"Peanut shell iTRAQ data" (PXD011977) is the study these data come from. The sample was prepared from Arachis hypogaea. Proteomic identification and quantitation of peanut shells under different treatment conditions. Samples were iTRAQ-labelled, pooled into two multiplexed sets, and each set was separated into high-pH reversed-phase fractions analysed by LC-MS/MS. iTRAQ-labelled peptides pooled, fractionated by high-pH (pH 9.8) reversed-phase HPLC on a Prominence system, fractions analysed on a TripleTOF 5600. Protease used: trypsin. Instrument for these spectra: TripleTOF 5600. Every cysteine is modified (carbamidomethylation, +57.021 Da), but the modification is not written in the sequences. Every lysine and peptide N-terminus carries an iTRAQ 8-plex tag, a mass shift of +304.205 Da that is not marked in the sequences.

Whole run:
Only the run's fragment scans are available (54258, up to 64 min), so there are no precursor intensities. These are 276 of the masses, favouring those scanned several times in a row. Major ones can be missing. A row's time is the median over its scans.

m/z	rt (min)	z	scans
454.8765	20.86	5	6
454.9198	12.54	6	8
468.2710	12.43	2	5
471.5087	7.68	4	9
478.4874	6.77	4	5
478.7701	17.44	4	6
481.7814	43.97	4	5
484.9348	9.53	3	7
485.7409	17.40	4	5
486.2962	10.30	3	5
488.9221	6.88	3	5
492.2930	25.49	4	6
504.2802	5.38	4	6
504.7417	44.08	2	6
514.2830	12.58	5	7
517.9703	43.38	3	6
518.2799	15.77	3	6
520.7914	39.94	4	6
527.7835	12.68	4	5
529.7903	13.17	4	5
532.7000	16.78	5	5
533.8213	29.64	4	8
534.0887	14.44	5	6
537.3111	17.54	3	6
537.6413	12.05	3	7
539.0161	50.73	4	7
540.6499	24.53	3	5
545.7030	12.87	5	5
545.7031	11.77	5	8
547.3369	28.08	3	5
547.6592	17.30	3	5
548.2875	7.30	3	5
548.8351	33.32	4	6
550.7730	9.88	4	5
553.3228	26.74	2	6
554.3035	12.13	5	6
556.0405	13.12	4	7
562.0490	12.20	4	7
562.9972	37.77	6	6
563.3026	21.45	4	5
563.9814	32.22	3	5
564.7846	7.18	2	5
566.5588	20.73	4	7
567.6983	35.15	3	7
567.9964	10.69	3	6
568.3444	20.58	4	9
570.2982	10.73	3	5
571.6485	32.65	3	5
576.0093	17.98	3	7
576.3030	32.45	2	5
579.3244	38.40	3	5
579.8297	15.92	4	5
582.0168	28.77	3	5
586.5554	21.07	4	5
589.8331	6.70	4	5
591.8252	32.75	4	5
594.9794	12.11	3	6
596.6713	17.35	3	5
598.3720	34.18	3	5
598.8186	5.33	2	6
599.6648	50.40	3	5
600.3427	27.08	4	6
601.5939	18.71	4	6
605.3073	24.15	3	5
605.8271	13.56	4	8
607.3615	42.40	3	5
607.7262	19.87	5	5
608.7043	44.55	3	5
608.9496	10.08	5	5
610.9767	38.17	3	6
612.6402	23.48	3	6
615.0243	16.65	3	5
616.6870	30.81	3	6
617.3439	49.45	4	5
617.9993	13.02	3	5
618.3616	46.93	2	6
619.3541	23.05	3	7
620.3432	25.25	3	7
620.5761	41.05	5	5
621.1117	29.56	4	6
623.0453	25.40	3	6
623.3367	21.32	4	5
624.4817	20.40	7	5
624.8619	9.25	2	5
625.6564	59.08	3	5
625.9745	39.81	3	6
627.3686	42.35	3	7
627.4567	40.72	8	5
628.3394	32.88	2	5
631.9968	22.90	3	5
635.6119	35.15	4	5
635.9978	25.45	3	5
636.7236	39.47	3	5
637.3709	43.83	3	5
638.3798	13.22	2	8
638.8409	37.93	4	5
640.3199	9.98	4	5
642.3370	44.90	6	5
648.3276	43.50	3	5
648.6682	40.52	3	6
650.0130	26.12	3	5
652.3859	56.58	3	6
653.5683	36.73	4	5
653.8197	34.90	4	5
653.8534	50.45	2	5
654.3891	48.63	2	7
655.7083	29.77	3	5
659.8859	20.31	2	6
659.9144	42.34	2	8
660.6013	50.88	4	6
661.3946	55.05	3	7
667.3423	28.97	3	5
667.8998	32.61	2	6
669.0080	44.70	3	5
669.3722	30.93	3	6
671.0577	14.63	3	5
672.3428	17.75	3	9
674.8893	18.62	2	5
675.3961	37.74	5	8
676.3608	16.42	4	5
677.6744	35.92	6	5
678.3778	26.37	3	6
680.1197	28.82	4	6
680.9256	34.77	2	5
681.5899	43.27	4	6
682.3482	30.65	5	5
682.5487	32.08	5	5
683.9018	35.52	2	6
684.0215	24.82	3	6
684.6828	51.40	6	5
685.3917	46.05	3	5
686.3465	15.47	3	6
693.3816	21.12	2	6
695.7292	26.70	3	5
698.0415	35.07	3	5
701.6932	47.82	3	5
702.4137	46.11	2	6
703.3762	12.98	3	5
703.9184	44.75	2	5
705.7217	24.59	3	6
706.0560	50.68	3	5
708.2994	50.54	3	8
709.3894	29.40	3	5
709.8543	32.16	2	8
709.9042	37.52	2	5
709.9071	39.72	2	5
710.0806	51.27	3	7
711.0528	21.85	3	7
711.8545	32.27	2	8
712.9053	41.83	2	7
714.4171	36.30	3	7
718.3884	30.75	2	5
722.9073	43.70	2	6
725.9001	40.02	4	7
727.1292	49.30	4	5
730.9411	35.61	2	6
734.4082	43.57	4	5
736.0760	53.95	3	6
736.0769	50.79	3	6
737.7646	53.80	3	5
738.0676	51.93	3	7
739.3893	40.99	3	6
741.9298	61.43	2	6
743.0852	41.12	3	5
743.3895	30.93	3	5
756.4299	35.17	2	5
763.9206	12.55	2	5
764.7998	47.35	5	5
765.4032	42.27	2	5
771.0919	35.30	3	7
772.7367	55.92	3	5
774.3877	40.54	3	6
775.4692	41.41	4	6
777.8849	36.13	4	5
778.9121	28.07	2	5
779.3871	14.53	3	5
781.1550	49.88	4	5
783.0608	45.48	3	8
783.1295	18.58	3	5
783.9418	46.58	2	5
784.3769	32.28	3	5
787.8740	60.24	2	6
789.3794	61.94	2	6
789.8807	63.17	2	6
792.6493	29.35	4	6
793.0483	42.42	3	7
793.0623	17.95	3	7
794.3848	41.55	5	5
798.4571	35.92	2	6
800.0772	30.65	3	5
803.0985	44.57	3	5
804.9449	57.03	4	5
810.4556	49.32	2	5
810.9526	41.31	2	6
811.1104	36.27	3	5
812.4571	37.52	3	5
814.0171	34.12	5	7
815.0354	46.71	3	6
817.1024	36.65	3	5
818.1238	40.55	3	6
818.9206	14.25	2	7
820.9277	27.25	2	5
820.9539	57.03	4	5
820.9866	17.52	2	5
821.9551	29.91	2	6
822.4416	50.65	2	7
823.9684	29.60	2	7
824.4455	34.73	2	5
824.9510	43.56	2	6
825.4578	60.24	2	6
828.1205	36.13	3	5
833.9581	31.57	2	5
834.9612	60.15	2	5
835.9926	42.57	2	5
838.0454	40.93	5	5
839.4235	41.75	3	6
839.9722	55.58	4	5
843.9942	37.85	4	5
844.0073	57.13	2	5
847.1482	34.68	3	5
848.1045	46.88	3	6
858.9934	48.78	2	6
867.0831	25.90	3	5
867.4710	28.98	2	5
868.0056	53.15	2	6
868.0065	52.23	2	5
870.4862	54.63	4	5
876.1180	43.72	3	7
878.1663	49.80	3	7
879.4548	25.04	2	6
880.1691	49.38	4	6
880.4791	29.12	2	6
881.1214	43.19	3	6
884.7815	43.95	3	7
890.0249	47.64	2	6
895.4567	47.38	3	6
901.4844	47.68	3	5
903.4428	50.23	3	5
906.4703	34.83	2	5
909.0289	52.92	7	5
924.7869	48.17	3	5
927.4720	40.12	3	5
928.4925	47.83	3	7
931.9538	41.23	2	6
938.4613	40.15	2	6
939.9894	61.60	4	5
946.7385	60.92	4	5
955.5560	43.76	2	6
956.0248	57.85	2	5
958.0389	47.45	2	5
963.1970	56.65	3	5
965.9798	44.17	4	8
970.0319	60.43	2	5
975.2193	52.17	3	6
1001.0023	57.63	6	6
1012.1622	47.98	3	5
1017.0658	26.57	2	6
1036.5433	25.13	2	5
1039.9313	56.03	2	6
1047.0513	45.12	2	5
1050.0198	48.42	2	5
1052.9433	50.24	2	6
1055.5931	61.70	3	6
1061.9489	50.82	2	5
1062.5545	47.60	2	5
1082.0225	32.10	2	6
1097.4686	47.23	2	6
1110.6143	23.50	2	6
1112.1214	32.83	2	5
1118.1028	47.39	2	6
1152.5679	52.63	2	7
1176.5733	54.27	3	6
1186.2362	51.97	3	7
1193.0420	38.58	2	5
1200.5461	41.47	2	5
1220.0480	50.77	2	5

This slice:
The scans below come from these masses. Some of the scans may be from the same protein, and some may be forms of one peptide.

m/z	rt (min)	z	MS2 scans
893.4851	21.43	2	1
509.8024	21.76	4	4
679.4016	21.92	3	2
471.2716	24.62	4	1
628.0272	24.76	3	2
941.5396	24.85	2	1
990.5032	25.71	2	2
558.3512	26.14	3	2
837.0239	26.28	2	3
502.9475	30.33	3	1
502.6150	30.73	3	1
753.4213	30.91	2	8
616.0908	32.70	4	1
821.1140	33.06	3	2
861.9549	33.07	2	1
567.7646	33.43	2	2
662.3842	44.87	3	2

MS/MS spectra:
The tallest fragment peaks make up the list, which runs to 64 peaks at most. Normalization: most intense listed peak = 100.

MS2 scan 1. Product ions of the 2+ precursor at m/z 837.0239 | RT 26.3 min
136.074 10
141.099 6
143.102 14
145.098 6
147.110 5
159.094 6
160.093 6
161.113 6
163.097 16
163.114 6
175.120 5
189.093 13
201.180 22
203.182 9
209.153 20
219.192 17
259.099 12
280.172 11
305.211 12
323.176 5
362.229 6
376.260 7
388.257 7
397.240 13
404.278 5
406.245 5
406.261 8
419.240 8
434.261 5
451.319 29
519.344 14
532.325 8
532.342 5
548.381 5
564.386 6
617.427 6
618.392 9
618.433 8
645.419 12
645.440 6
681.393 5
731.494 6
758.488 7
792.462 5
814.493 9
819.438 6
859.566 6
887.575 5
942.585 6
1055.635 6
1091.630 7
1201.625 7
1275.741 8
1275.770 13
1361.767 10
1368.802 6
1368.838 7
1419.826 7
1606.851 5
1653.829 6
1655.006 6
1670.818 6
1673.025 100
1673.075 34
ID: TLVLQYSIK (90%)
Assigned peaks: y_1+ (451.319), y_4+ (814.493), y_6+ (1055.635), b_1+ (406.261), b_2+ (519.344), b_4+ (731.494), b_5+ (859.566), b_7-H2O+ (1091.630), immonium Y (136.074), tag ion (305.211)

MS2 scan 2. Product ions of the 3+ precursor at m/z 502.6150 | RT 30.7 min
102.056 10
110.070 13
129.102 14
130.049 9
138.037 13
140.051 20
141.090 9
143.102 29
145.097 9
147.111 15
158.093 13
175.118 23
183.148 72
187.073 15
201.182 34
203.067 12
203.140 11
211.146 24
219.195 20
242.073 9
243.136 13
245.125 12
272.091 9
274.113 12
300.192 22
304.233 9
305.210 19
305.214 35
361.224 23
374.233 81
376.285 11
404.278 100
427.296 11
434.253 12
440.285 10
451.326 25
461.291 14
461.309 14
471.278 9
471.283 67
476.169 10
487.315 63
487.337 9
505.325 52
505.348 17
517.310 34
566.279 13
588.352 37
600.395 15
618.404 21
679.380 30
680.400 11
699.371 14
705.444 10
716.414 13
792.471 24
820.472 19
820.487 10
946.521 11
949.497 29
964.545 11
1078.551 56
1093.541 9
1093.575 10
ID: VTISDSGELPIA (99%)
Assigned peaks: y_2+ (203.140), y_3+ (300.192), b_1+ (404.278), b_2+ (505.325), b_3+ (618.404), b_4+ (705.444), b_5+ (820.472), b_8+ (1093.575), b_2-H2O+ (487.315), b_3-H2O+ (600.395), b_7-H2O+ (946.521), a_1+ (376.285), a_5+ (792.471), immonium E (102.056), tag ion (305.214)

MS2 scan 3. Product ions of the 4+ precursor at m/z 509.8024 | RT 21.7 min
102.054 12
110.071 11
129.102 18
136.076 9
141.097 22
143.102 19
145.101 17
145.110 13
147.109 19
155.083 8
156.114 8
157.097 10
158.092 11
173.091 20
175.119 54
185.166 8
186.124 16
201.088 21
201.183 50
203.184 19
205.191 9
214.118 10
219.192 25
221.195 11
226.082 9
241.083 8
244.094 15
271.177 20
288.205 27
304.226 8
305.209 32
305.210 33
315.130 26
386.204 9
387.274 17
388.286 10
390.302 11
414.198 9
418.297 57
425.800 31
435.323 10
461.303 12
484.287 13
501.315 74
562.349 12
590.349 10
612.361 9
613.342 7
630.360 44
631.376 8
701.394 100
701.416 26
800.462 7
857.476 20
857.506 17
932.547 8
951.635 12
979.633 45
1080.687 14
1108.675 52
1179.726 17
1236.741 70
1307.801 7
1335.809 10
ID: LKEEAGVAENVIR (99%)
Assigned peaks: y_1+ (175.119), y_2+ (288.205), y_3+ (387.274), y_4+ (501.315), y_5+ (630.360), y_6+ (701.394), y_7+ (800.462), y_8+ (857.476), b_1+ (418.297), b_2++ (425.800), b_3+ (979.633), b_4+ (1108.675), b_5+ (1179.726), b_6+ (1236.741), b_7+ (1335.809), y_1-NH3+ (158.092), y_2-NH3+ (271.177), y_4-NH3+ (484.287), y_5-NH3+ (613.342), a_1+ (390.302), a_3+ (951.635), a_4+ (1080.687), int GV-CO (129.102), int GV (157.097), int EA-CO (173.091), int NV-CO (186.124), int EA (201.088), int NV (214.118), int EN-H2O (226.082), int EN (244.094), int AEN (315.130), int VAEN (414.198), int KE (562.349), immonium E (102.054), tag ion (305.210)

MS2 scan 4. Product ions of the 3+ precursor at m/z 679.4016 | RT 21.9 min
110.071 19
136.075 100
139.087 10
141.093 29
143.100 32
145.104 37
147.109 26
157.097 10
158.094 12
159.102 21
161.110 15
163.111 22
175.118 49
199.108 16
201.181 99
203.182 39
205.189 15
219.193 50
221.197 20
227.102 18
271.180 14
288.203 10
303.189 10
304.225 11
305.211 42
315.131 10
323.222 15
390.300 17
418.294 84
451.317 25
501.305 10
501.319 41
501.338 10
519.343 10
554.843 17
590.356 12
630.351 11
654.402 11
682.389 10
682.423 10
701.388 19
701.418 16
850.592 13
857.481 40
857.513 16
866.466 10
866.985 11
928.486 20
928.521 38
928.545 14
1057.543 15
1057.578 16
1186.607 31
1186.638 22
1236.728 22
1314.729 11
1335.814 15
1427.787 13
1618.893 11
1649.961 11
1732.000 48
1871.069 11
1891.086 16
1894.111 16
The same neutral mass as scan 3, at another charge and at about the same time. Recurring here: scan 3's b_6+, b_7+, y_1+, y_2+, y_4+, y_5+, y_6+ and y_8+.
ID: LKEEAGVAENVIR (99%)
Assigned peaks: y_1+ (175.118), y_2+ (288.203), y_4+ (501.319), y_5+ (630.351), y_6+ (701.388), y_8+ (857.481), y_9+ (928.521), y_10+ (1057.578), y_11+ (1186.607), y_12+ (1618.893), b_1+ (418.294), b_2+ (850.592), b_4++ (554.843), b_5++ (590.356), b_6+ (1236.728), b_7+ (1335.814), b_10+ (1649.961), y_1-NH3+ (158.094), y_2-NH3+ (271.180), b_11-NH3+ (1732.000), a_1+ (390.300), int AEN (315.131), tag ion (305.211)

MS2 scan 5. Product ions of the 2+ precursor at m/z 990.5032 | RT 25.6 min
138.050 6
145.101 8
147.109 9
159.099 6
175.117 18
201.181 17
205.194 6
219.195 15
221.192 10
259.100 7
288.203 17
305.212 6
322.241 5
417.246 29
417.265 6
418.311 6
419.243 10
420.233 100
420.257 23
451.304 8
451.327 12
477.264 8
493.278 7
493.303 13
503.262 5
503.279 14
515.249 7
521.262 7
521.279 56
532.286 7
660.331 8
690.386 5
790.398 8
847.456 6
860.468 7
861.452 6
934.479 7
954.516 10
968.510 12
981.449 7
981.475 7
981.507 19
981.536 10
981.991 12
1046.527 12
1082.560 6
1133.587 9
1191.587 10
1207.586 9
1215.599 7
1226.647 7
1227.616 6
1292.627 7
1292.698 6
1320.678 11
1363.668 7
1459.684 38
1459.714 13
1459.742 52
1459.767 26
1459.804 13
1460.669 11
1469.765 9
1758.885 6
ID: DTPATGSWSIQDELR (99%)
Assigned peaks: y_1+ (175.117), y_2+ (288.203), y_3+ (417.246), y_5+ (660.331), y_8+ (1046.527), y_13+ (1459.714), b_1+ (420.233), b_2+ (521.279), b_6+ (847.456), b_7+ (934.479), b_9+ (1207.586), b_10+ (1320.678), y_4-NH3+ (515.249), b_2-H2O+ (503.279), precursor-H2O++ (981.507), precursor-NH3++ (981.991), tag ion (305.212)

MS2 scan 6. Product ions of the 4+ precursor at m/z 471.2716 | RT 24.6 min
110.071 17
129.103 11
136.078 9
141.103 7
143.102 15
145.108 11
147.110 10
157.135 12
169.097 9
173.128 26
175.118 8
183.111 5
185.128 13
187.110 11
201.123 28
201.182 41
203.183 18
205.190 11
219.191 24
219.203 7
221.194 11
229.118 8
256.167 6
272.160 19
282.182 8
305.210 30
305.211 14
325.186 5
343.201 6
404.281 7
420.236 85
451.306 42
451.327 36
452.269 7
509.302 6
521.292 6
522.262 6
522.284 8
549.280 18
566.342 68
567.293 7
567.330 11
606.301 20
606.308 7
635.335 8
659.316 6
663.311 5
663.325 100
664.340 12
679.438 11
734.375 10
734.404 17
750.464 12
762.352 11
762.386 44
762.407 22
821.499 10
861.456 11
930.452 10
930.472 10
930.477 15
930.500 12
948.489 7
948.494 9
ID: DEGGVVSLAALDK (99%)
Assigned peaks: y_2+ (566.342), y_3+ (679.438), y_4+ (750.464), y_5+ (821.499), b_1+ (420.236), b_2+ (549.280), b_3+ (606.301), b_4+ (663.325), b_5+ (762.386), b_6+ (861.456), b_7+ (948.494), b_7-H2O+ (930.477), a_2+ (521.292), int SL-CO (173.128), int SL-H2O (183.111), int LA (185.128), int SL (201.123), int LD (229.118), int SLA (272.160), tag ion (305.211)

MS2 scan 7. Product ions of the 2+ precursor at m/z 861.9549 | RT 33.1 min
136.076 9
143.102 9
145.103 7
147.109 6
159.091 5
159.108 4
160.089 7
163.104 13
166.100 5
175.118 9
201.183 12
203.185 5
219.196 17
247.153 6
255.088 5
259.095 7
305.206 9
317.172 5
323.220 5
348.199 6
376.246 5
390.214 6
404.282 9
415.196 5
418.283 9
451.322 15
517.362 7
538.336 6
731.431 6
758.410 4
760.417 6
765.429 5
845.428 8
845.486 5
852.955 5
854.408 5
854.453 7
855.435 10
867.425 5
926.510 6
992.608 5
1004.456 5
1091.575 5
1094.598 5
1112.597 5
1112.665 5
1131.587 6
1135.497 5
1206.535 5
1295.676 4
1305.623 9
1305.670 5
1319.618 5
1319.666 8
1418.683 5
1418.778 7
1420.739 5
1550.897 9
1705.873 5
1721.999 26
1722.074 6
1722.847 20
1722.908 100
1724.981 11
ID: VLAMENELEQSR (90%)
Assigned peaks: y_1+ (175.118), y_3+ (390.214), y_8+ (1004.456), y_9+ (1135.497), y_10+ (1206.535), y_11+ (1319.618), b_1+ (404.282), b_2+ (517.362), b_7+ (1091.575), precursor-H2O++ (852.955)

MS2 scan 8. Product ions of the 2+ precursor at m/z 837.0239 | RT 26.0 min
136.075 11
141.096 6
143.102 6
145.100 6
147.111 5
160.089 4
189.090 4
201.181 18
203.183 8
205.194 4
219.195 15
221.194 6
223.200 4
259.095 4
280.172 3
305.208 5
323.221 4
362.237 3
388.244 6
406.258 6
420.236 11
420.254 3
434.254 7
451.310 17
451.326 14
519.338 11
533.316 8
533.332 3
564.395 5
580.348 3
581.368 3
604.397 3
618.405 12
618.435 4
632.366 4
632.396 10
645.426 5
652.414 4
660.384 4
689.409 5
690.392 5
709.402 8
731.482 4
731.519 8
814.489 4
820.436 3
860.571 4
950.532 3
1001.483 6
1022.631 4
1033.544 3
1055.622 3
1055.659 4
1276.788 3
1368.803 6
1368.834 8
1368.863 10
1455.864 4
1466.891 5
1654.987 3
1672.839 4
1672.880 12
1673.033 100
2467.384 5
Same precursor as scan 1 and at about the same time. Shared peaks include that scan's b_1+, b_2+, b_4+, y_1+, y_4+ and y_6+.
ID: TLVLQYSIK (90%)
Assigned peaks: y_1+ (451.310), y_2+ (564.395), y_4+ (814.489), y_6+ (1055.622), b_1+ (406.258), b_2+ (519.338), b_3+ (618.405), b_4+ (731.482), precursor+ (1673.033), immonium Y (136.075), tag ion (305.208)

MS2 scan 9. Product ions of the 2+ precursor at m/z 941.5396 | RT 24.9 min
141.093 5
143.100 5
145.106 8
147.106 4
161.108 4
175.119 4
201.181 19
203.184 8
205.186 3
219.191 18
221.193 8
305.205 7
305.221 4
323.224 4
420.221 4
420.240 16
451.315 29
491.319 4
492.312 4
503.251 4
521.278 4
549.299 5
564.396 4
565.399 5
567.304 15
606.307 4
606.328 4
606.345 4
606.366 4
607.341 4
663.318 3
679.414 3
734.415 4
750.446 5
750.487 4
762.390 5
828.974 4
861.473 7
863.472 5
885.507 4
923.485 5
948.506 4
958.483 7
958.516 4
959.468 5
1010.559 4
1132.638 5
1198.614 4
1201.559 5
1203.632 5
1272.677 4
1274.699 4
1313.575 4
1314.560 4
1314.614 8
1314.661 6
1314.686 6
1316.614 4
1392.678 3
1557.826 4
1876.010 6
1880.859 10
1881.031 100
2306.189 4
Same neutral mass as scan 6, in a different charge state and at about the same time. Recurring here: that scan's b_1+, b_3+, b_4+, b_5+, b_6+ and b_7+.
ID: DEGGVVSLAALDK (99%)
Assigned peaks: y_1+ (451.315), b_1+ (420.240), b_3+ (606.307), b_4+ (663.318), b_5+ (762.390), b_6+ (861.473), b_7+ (948.506), b_10+ (1203.632), a_2+ (521.278)

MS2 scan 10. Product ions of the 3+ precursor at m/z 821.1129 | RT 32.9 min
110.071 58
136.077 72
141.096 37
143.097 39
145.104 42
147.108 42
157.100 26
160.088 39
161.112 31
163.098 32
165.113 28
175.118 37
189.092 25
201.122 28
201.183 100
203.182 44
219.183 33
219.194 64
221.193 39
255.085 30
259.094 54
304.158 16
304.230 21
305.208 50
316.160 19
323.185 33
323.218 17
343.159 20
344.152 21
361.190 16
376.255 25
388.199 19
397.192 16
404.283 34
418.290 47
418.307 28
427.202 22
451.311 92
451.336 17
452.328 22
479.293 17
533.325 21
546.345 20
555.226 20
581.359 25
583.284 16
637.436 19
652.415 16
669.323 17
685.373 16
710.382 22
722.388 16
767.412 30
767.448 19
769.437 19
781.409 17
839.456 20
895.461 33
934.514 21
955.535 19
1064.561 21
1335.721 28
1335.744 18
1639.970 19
ID: LYEGVSTAGTAVLDEAEK (90%)
Assigned peaks: y_1+ (451.311), y_5+ (895.461), b_1+ (418.290), b_4+ (767.412), tag ion (305.208)

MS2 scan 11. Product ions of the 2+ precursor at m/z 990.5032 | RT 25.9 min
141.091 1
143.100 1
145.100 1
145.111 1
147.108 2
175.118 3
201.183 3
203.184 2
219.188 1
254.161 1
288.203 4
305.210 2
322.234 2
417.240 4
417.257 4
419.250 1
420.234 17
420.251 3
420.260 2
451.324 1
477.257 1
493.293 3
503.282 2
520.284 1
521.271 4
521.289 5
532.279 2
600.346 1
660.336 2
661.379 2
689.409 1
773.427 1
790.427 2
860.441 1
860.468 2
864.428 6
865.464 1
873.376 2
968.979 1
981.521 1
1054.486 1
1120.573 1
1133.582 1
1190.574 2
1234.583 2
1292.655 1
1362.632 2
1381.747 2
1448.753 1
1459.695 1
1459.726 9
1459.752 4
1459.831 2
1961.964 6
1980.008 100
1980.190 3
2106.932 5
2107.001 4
Same precursor as scan 5 and at about the same time. Recurring here: scan 5's b_1+, b_2+, y_1+, y_2+, y_3+, y_5+ and y_13+.
ID: DTPATGSWSIQDELR (99%)
Assigned peaks: y_1+ (175.118), y_2+ (288.203), y_3+ (417.240), y_4+ (532.279), y_5+ (660.336), y_6+ (773.427), y_7+ (860.441), y_10+ (1190.574), y_13+ (1459.726), b_1+ (420.234), b_2+ (521.289), b_5+ (790.427), b_8+ (1120.573), b_11+ (1448.753), b_2-H2O+ (503.282), a_2+ (493.293), precursor+ (1980.008)

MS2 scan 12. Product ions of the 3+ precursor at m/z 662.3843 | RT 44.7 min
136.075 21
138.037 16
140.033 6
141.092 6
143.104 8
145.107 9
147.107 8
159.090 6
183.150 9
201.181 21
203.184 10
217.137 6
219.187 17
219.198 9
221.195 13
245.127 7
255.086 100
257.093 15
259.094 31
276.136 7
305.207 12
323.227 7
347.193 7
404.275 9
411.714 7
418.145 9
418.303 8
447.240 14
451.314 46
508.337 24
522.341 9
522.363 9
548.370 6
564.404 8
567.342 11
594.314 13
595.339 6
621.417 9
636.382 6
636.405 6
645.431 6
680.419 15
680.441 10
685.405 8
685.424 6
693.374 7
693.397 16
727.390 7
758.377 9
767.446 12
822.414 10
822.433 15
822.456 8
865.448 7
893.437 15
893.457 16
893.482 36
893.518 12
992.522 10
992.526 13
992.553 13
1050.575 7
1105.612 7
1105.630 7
ID: SMAVEAVLLMQGK (99%)
Assigned peaks: y_1+ (451.314), y_2+ (508.337), y_3+ (636.405), y_4+ (767.446), b_3+ (594.314), b_4+ (693.397), b_5+ (822.433), b_6+ (893.482), b_7+ (992.526), b_8+ (1105.630)

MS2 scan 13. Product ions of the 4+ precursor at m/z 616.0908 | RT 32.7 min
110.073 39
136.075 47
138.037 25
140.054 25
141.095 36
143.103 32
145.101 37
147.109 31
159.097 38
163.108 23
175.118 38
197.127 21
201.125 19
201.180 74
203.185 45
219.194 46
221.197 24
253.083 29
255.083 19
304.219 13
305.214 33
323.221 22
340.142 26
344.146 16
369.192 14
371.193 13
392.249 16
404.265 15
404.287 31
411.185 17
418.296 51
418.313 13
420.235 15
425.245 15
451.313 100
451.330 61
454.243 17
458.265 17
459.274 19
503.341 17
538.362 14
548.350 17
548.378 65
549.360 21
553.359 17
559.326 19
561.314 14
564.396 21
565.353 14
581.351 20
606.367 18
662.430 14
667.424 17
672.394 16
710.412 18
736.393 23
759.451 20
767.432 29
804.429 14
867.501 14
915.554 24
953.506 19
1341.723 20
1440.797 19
ID: LYEGVSTAGTAVLDEAEK (90%)
Assigned peaks: y_1+ (451.313), b_1+ (418.296), b_2+ (581.351), b_3+ (710.412), b_4+ (767.432), b_6+ (953.506), a_2+ (553.359), immonium Y (136.075)

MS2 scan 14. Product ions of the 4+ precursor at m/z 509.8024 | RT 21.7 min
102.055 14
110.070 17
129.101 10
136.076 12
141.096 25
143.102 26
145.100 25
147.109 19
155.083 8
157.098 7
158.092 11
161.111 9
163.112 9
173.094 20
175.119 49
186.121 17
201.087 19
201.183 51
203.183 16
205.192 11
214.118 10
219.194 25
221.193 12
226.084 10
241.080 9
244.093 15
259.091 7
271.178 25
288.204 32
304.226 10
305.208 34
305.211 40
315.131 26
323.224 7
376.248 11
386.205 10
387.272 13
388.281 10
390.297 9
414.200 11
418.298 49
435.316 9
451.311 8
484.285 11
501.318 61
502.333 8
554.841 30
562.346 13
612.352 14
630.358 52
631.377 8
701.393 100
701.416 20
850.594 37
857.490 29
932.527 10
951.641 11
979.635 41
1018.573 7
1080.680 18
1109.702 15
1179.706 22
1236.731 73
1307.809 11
The same precursor as scan 3 and at about the same time. The peaks in common include scan 3's b_6+, y_1+, y_2+, y_3+, y_4+, y_5+, y_6+ and y_8+.
ID: LKEEAGVAENVIR (99%)
Assigned peaks: y_1+ (175.119), y_2+ (288.204), y_3+ (387.272), y_4+ (501.318), y_5+ (630.358), y_6+ (701.393), y_8+ (857.490), b_1+ (418.298), b_2+ (850.594), b_3+ (979.635), b_4++ (554.841), b_5+ (1179.706), b_6+ (1236.731), y_1-NH3+ (158.092), y_2-NH3+ (271.178), y_4-NH3+ (484.285), y_5-H2O+ (612.352), a_1+ (390.297), a_3+ (951.641), int GV-CO (129.101), int GV (157.098), int EA-CO (173.094), int NV-CO (186.121), int EA (201.087), int NV (214.118), int EN-H2O (226.084), int EE-H2O (241.080), int EN (244.093), int EE (259.091), int AEN (315.131), int VAEN (414.200), int KE (562.346), immonium E (102.055), tag ion (305.211)

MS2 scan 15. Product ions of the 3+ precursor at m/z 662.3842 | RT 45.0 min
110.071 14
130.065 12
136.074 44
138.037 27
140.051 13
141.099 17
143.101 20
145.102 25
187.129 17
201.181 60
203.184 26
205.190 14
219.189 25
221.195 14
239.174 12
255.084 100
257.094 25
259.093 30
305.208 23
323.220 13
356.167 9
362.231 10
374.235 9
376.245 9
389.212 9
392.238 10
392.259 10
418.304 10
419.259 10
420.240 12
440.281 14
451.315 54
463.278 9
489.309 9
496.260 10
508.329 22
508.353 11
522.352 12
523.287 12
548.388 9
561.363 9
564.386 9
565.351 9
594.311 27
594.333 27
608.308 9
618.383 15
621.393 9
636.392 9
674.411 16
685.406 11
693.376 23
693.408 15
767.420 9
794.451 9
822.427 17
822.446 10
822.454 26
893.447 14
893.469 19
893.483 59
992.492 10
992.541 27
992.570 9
Same precursor as scan 12 and at about the same time. The peaks in common include scan 12's b_5+, b_6+, b_7+, y_1+ and y_3+.
ID: SMAVEAVLLMQGK (90%)
Assigned peaks: y_1+ (451.315), y_3+ (636.392), b_1+ (392.238), b_2+ (523.287), b_3+ (594.333), b_5+ (822.427), b_6+ (893.469), b_7+ (992.541), y_3-H2O+ (618.383)

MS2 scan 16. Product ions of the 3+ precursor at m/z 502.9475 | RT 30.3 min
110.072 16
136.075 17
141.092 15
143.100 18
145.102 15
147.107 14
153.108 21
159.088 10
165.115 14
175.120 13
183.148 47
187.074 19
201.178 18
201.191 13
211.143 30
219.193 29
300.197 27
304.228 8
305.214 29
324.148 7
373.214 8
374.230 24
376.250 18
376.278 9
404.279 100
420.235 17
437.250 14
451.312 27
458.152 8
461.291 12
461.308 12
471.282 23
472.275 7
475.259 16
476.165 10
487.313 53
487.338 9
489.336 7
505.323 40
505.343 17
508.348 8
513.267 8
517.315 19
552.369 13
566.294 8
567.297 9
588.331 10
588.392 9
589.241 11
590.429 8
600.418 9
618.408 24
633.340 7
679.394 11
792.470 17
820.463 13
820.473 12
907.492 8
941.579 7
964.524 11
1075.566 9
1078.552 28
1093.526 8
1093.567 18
ID: VTISDSGELPIA selected as M+1 (99%)
Assigned peaks: y_3+ (300.197), b_1+ (404.279), b_2+ (505.323), b_3+ (618.408), b_5+ (820.473), b_6+ (907.492), b_7+ (964.524), b_8+ (1093.567), b_2-H2O+ (487.313), b_8-H2O+ (1075.566), a_3+ (590.429), a_5+ (792.470), tag ion (305.214)

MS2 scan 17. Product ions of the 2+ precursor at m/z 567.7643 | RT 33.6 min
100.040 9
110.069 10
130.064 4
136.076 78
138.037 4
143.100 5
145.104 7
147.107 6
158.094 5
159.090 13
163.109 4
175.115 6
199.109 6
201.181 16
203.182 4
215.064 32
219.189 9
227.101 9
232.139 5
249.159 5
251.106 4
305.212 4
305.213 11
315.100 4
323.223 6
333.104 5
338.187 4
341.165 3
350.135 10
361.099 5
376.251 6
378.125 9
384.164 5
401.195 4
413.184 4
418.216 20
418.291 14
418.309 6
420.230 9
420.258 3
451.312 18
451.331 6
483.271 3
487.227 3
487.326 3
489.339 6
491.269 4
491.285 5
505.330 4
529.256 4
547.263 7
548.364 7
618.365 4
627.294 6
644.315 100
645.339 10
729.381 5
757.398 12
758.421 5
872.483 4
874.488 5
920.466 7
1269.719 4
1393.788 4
ID: none found

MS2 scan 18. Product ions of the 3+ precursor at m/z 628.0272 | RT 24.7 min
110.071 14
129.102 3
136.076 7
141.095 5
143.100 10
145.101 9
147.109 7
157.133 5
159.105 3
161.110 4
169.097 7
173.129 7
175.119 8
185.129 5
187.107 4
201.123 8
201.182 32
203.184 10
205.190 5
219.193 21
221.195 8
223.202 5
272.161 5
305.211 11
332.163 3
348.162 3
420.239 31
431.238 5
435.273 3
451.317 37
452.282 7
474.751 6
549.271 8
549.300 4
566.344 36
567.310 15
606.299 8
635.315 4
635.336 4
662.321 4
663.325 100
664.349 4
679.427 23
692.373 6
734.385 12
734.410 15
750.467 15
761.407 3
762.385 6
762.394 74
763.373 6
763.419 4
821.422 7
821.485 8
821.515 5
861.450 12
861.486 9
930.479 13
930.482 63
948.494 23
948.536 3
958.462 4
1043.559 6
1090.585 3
The same neutral mass as scan 6, in a different charge state and at about the same time. The peaks in common include that scan's b_1+, b_3+, b_4+, b_5+, b_7+, y_2+, y_3+ and y_4+.
ID: DEGGVVSLAALDK (99%)
Assigned peaks: y_1+ (451.317), y_2+ (566.344), y_3+ (679.427), y_4+ (750.467), b_1+ (420.239), b_3+ (606.299), b_4+ (663.325), b_5+ (762.394), b_7+ (948.494), b_7-H2O+ (930.482), b_8-H2O+ (1043.559), int LA-CO (157.133), int VS-H2O (169.097), int SL-CO (173.129), int LA (185.129), int VS (187.107), int SL (201.123), int SLA (272.161), tag ion (305.211)

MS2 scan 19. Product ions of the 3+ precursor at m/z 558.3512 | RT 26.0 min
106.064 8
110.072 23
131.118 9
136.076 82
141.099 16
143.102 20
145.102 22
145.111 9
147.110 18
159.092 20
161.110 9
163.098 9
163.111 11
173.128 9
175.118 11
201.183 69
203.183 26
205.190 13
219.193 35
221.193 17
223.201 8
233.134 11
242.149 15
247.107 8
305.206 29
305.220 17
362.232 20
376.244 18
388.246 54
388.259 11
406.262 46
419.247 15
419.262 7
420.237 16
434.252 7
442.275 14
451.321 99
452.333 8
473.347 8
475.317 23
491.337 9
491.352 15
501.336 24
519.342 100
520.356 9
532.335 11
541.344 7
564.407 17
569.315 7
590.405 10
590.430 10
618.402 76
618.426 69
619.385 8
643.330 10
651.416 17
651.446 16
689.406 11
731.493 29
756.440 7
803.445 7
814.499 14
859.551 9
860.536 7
Same neutral mass as scan 1, in a different charge state and at about the same time. Recurring here: that scan's b_1+, b_2+, b_4+, b_5+, y_1+ and y_4+.
ID: TLVLQYSIK (99%)
Assigned peaks: y_1+ (451.321), y_2+ (564.407), y_3+ (651.446), y_4+ (814.499), b_1+ (406.262), b_2+ (519.342), b_3+ (618.402), b_4+ (731.493), b_5+ (859.551), b_2-H2O+ (501.336), a_2+ (491.352), immonium Y (136.076)

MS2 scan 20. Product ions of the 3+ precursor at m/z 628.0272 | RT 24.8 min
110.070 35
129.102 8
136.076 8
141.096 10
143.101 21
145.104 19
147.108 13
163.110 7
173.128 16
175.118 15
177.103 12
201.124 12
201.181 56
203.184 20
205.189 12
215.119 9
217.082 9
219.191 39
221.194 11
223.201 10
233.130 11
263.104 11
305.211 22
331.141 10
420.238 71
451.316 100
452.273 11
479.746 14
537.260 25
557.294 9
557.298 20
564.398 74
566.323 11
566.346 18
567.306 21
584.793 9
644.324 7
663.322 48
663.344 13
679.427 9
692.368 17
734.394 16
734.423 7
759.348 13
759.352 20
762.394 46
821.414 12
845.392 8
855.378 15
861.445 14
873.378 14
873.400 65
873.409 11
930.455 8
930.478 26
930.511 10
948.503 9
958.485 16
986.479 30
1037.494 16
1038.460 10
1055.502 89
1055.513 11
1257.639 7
The same precursor as scan 18 and at about the same time. Recurring here: that scan's b_1+, b_4+, b_5+, b_7+, y_1+, y_2+ and y_3+.
ID: DEGGVVSLAALDK (99%)
Assigned peaks: y_1+ (451.316), y_2+ (566.346), y_3+ (679.427), b_1+ (420.238), b_4+ (663.322), b_5+ (762.394), b_6+ (861.445), b_7+ (948.503), b_7-H2O+ (930.478), a_5+ (734.394), tag ion (305.211)
Likely interfering peptide: DHSDNLSLAGDGFDTVIK, charge 4, m/z 628.83; its peaks: b_2+ (557.298), y_2+ (564.398), b_3+ (644.324), b_4+ (759.352), b_5+ (873.400), b_6+ (986.479), b_9+ (1257.639)

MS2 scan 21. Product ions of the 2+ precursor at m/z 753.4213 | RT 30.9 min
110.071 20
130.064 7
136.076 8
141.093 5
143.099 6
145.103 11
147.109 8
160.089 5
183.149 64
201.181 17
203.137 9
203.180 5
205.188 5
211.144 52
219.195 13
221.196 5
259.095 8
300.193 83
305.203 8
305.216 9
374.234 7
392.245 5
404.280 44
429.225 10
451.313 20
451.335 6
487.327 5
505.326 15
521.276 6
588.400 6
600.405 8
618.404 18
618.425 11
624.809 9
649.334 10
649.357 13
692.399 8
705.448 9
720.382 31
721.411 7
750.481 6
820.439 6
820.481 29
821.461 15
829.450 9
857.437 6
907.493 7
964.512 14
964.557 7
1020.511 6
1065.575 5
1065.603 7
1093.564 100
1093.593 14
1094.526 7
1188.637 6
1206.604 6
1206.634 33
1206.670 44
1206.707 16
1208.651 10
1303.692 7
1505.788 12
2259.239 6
The same neutral mass as scan 2, in a different charge state and at about the same time. Shared peaks include that scan's b_1+, b_2+, b_3+, b_4+, b_5+, b_8+, y_2+ and y_3+.
ID: VTISDSGELPIA (99%)
Assigned peaks: y_2+ (203.137), y_3+ (300.193), b_1+ (404.280), b_2+ (505.326), b_3+ (618.404), b_4+ (705.448), b_5+ (820.481), b_6+ (907.493), b_7+ (964.512), b_8+ (1093.564), b_9+ (1206.634), b_10+ (1303.692), b_2-H2O+ (487.327), b_3-H2O+ (600.405), b_9-H2O+ (1188.637)

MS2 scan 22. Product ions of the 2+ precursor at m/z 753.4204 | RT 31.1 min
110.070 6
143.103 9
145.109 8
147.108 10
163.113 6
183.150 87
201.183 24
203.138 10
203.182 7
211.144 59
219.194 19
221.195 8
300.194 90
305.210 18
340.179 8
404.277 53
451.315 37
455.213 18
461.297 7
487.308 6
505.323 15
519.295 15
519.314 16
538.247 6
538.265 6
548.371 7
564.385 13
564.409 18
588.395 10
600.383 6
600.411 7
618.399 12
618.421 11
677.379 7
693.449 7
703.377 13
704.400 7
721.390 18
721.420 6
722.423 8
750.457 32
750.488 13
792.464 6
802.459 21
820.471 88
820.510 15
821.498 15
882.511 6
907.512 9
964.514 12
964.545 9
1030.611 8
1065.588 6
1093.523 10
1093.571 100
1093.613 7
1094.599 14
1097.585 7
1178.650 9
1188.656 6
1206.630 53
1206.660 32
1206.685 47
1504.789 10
The same precursor as scan 21 and at about the same time. Shared peaks include scan 21's b_2+, b_5+, b_6+, b_7+, b_8+, b_9+, y_2+ and y_3+.
ID: VTISDSGELPIA (99%)
Assigned peaks: y_2+ (203.138), y_3+ (300.194), b_1+ (404.277), b_2+ (505.323), b_3+ (618.421), b_5+ (820.471), b_6+ (907.512), b_7+ (964.514), b_8+ (1093.571), b_9+ (1206.660), b_3-H2O+ (600.411), b_5-H2O+ (802.459), b_9-H2O+ (1188.656)

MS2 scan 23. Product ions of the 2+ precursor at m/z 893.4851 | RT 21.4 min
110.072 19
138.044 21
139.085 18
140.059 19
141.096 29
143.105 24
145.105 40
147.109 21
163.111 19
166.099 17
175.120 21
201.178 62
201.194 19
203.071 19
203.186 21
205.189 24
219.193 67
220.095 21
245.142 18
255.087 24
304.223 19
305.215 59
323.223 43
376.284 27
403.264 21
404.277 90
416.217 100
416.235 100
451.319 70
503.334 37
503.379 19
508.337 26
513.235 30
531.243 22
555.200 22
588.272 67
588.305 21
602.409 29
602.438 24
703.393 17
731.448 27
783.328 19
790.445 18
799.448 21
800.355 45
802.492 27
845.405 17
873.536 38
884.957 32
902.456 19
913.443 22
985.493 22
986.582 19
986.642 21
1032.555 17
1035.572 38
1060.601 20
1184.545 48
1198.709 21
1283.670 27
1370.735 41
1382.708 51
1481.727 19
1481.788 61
ID: VVVEAALPN(deam)GN(deam)SGPR (99%)
Assigned peaks: y_1+ (175.120), y_4+ (416.217), y_5+ (531.243), y_6+ (588.272), y_8+ (800.355), y_9+ (913.443), y_12+ (1184.545), y_14+ (1382.708), b_1+ (404.277), b_3+ (602.409), b_4+ (731.448), b_5+ (802.492), b_6+ (873.536), b_9+ (1198.709), b_11+ (1370.735), y_5-H2O+ (513.235), y_8-NH3+ (783.328), a_1+ (376.284), precursor-NH3++ (884.957)

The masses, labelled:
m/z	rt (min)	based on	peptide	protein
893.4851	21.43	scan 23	VVVEAALPN(deam)GN(deam)SGPR	Protein KAKU4 (A0A444XYE4)
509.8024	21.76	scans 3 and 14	LKEEAGVAENVIR	Peroxisomal and mitochondrial division factor (A0A445C3P1)
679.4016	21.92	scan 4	LKEEAGVAENVIR	Peroxisomal and mitochondrial division factor (A0A445C3P1)
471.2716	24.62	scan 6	DEGGVVSLAALDK	Allene oxide synthase (A0A445E3T0)
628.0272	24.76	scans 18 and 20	DEGGVVSLAALDK	Allene oxide synthase (A0A445E3T0)
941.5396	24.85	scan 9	DEGGVVSLAALDK	Allene oxide synthase (A0A445E3T0)
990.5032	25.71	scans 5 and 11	DTPATGSWSIQDELR	Protein KAKU4 (A0A444XYE4)
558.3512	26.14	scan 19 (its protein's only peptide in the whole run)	TLVLQYSIK	Calreticulin (A0A444ZR01) (rests on one peptide)
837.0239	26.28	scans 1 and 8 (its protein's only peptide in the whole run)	TLVLQYSIK	Calreticulin (A0A444ZR01) (rests on one peptide)
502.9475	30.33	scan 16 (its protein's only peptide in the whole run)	VTISDSGELPIA selected as M+1	Peptidyl-prolyl cis-trans isomerase (A0A6B9VCV4) (rests on one peptide)
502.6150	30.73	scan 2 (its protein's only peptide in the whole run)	VTISDSGELPIA	Peptidyl-prolyl cis-trans isomerase (A0A6B9VCV4) (rests on one peptide)
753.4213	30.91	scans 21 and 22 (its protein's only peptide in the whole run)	VTISDSGELPIA	Peptidyl-prolyl cis-trans isomerase (A0A6B9VCV4) (rests on one peptide)
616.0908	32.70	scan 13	LYEGVSTAGTAVLDEAEK	Allene oxide synthase (A0A445E3T0)
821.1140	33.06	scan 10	LYEGVSTAGTAVLDEAEK	Allene oxide synthase (A0A445E3T0)
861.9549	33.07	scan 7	VLAMENELEQSR	Peroxisomal and mitochondrial division factor (A0A445C3P1)
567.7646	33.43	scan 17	unlabelled	-
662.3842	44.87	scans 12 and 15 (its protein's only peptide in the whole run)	SMAVEAVLLMQGK	K Homology domain-containing protein (A0A444ZSE7) (rests on one peptide)

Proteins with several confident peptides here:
- Scans 3, 4, 7 and 14: 2 peptides of Peroxisomal and mitochondrial division factor (Ahy_A07g031388, A0A445C3P1). These scans cover residues 58-69 and 229-241 of its 298 residues.
- Scans 5, 11 and 23: 2 peptides of Protein KAKU4 (Ahy_B08g089639, A0A444XYE4). These scans cover residues 284-298 and 469-483 of its 586 residues.
- Scans 6, 9, 10, 13, 18 and 20: 2 peptides of Allene oxide synthase (Ahy_A03g016596, A0A445E3T0). These scans cover residues 250-267 and 323-335 of its 483 residues.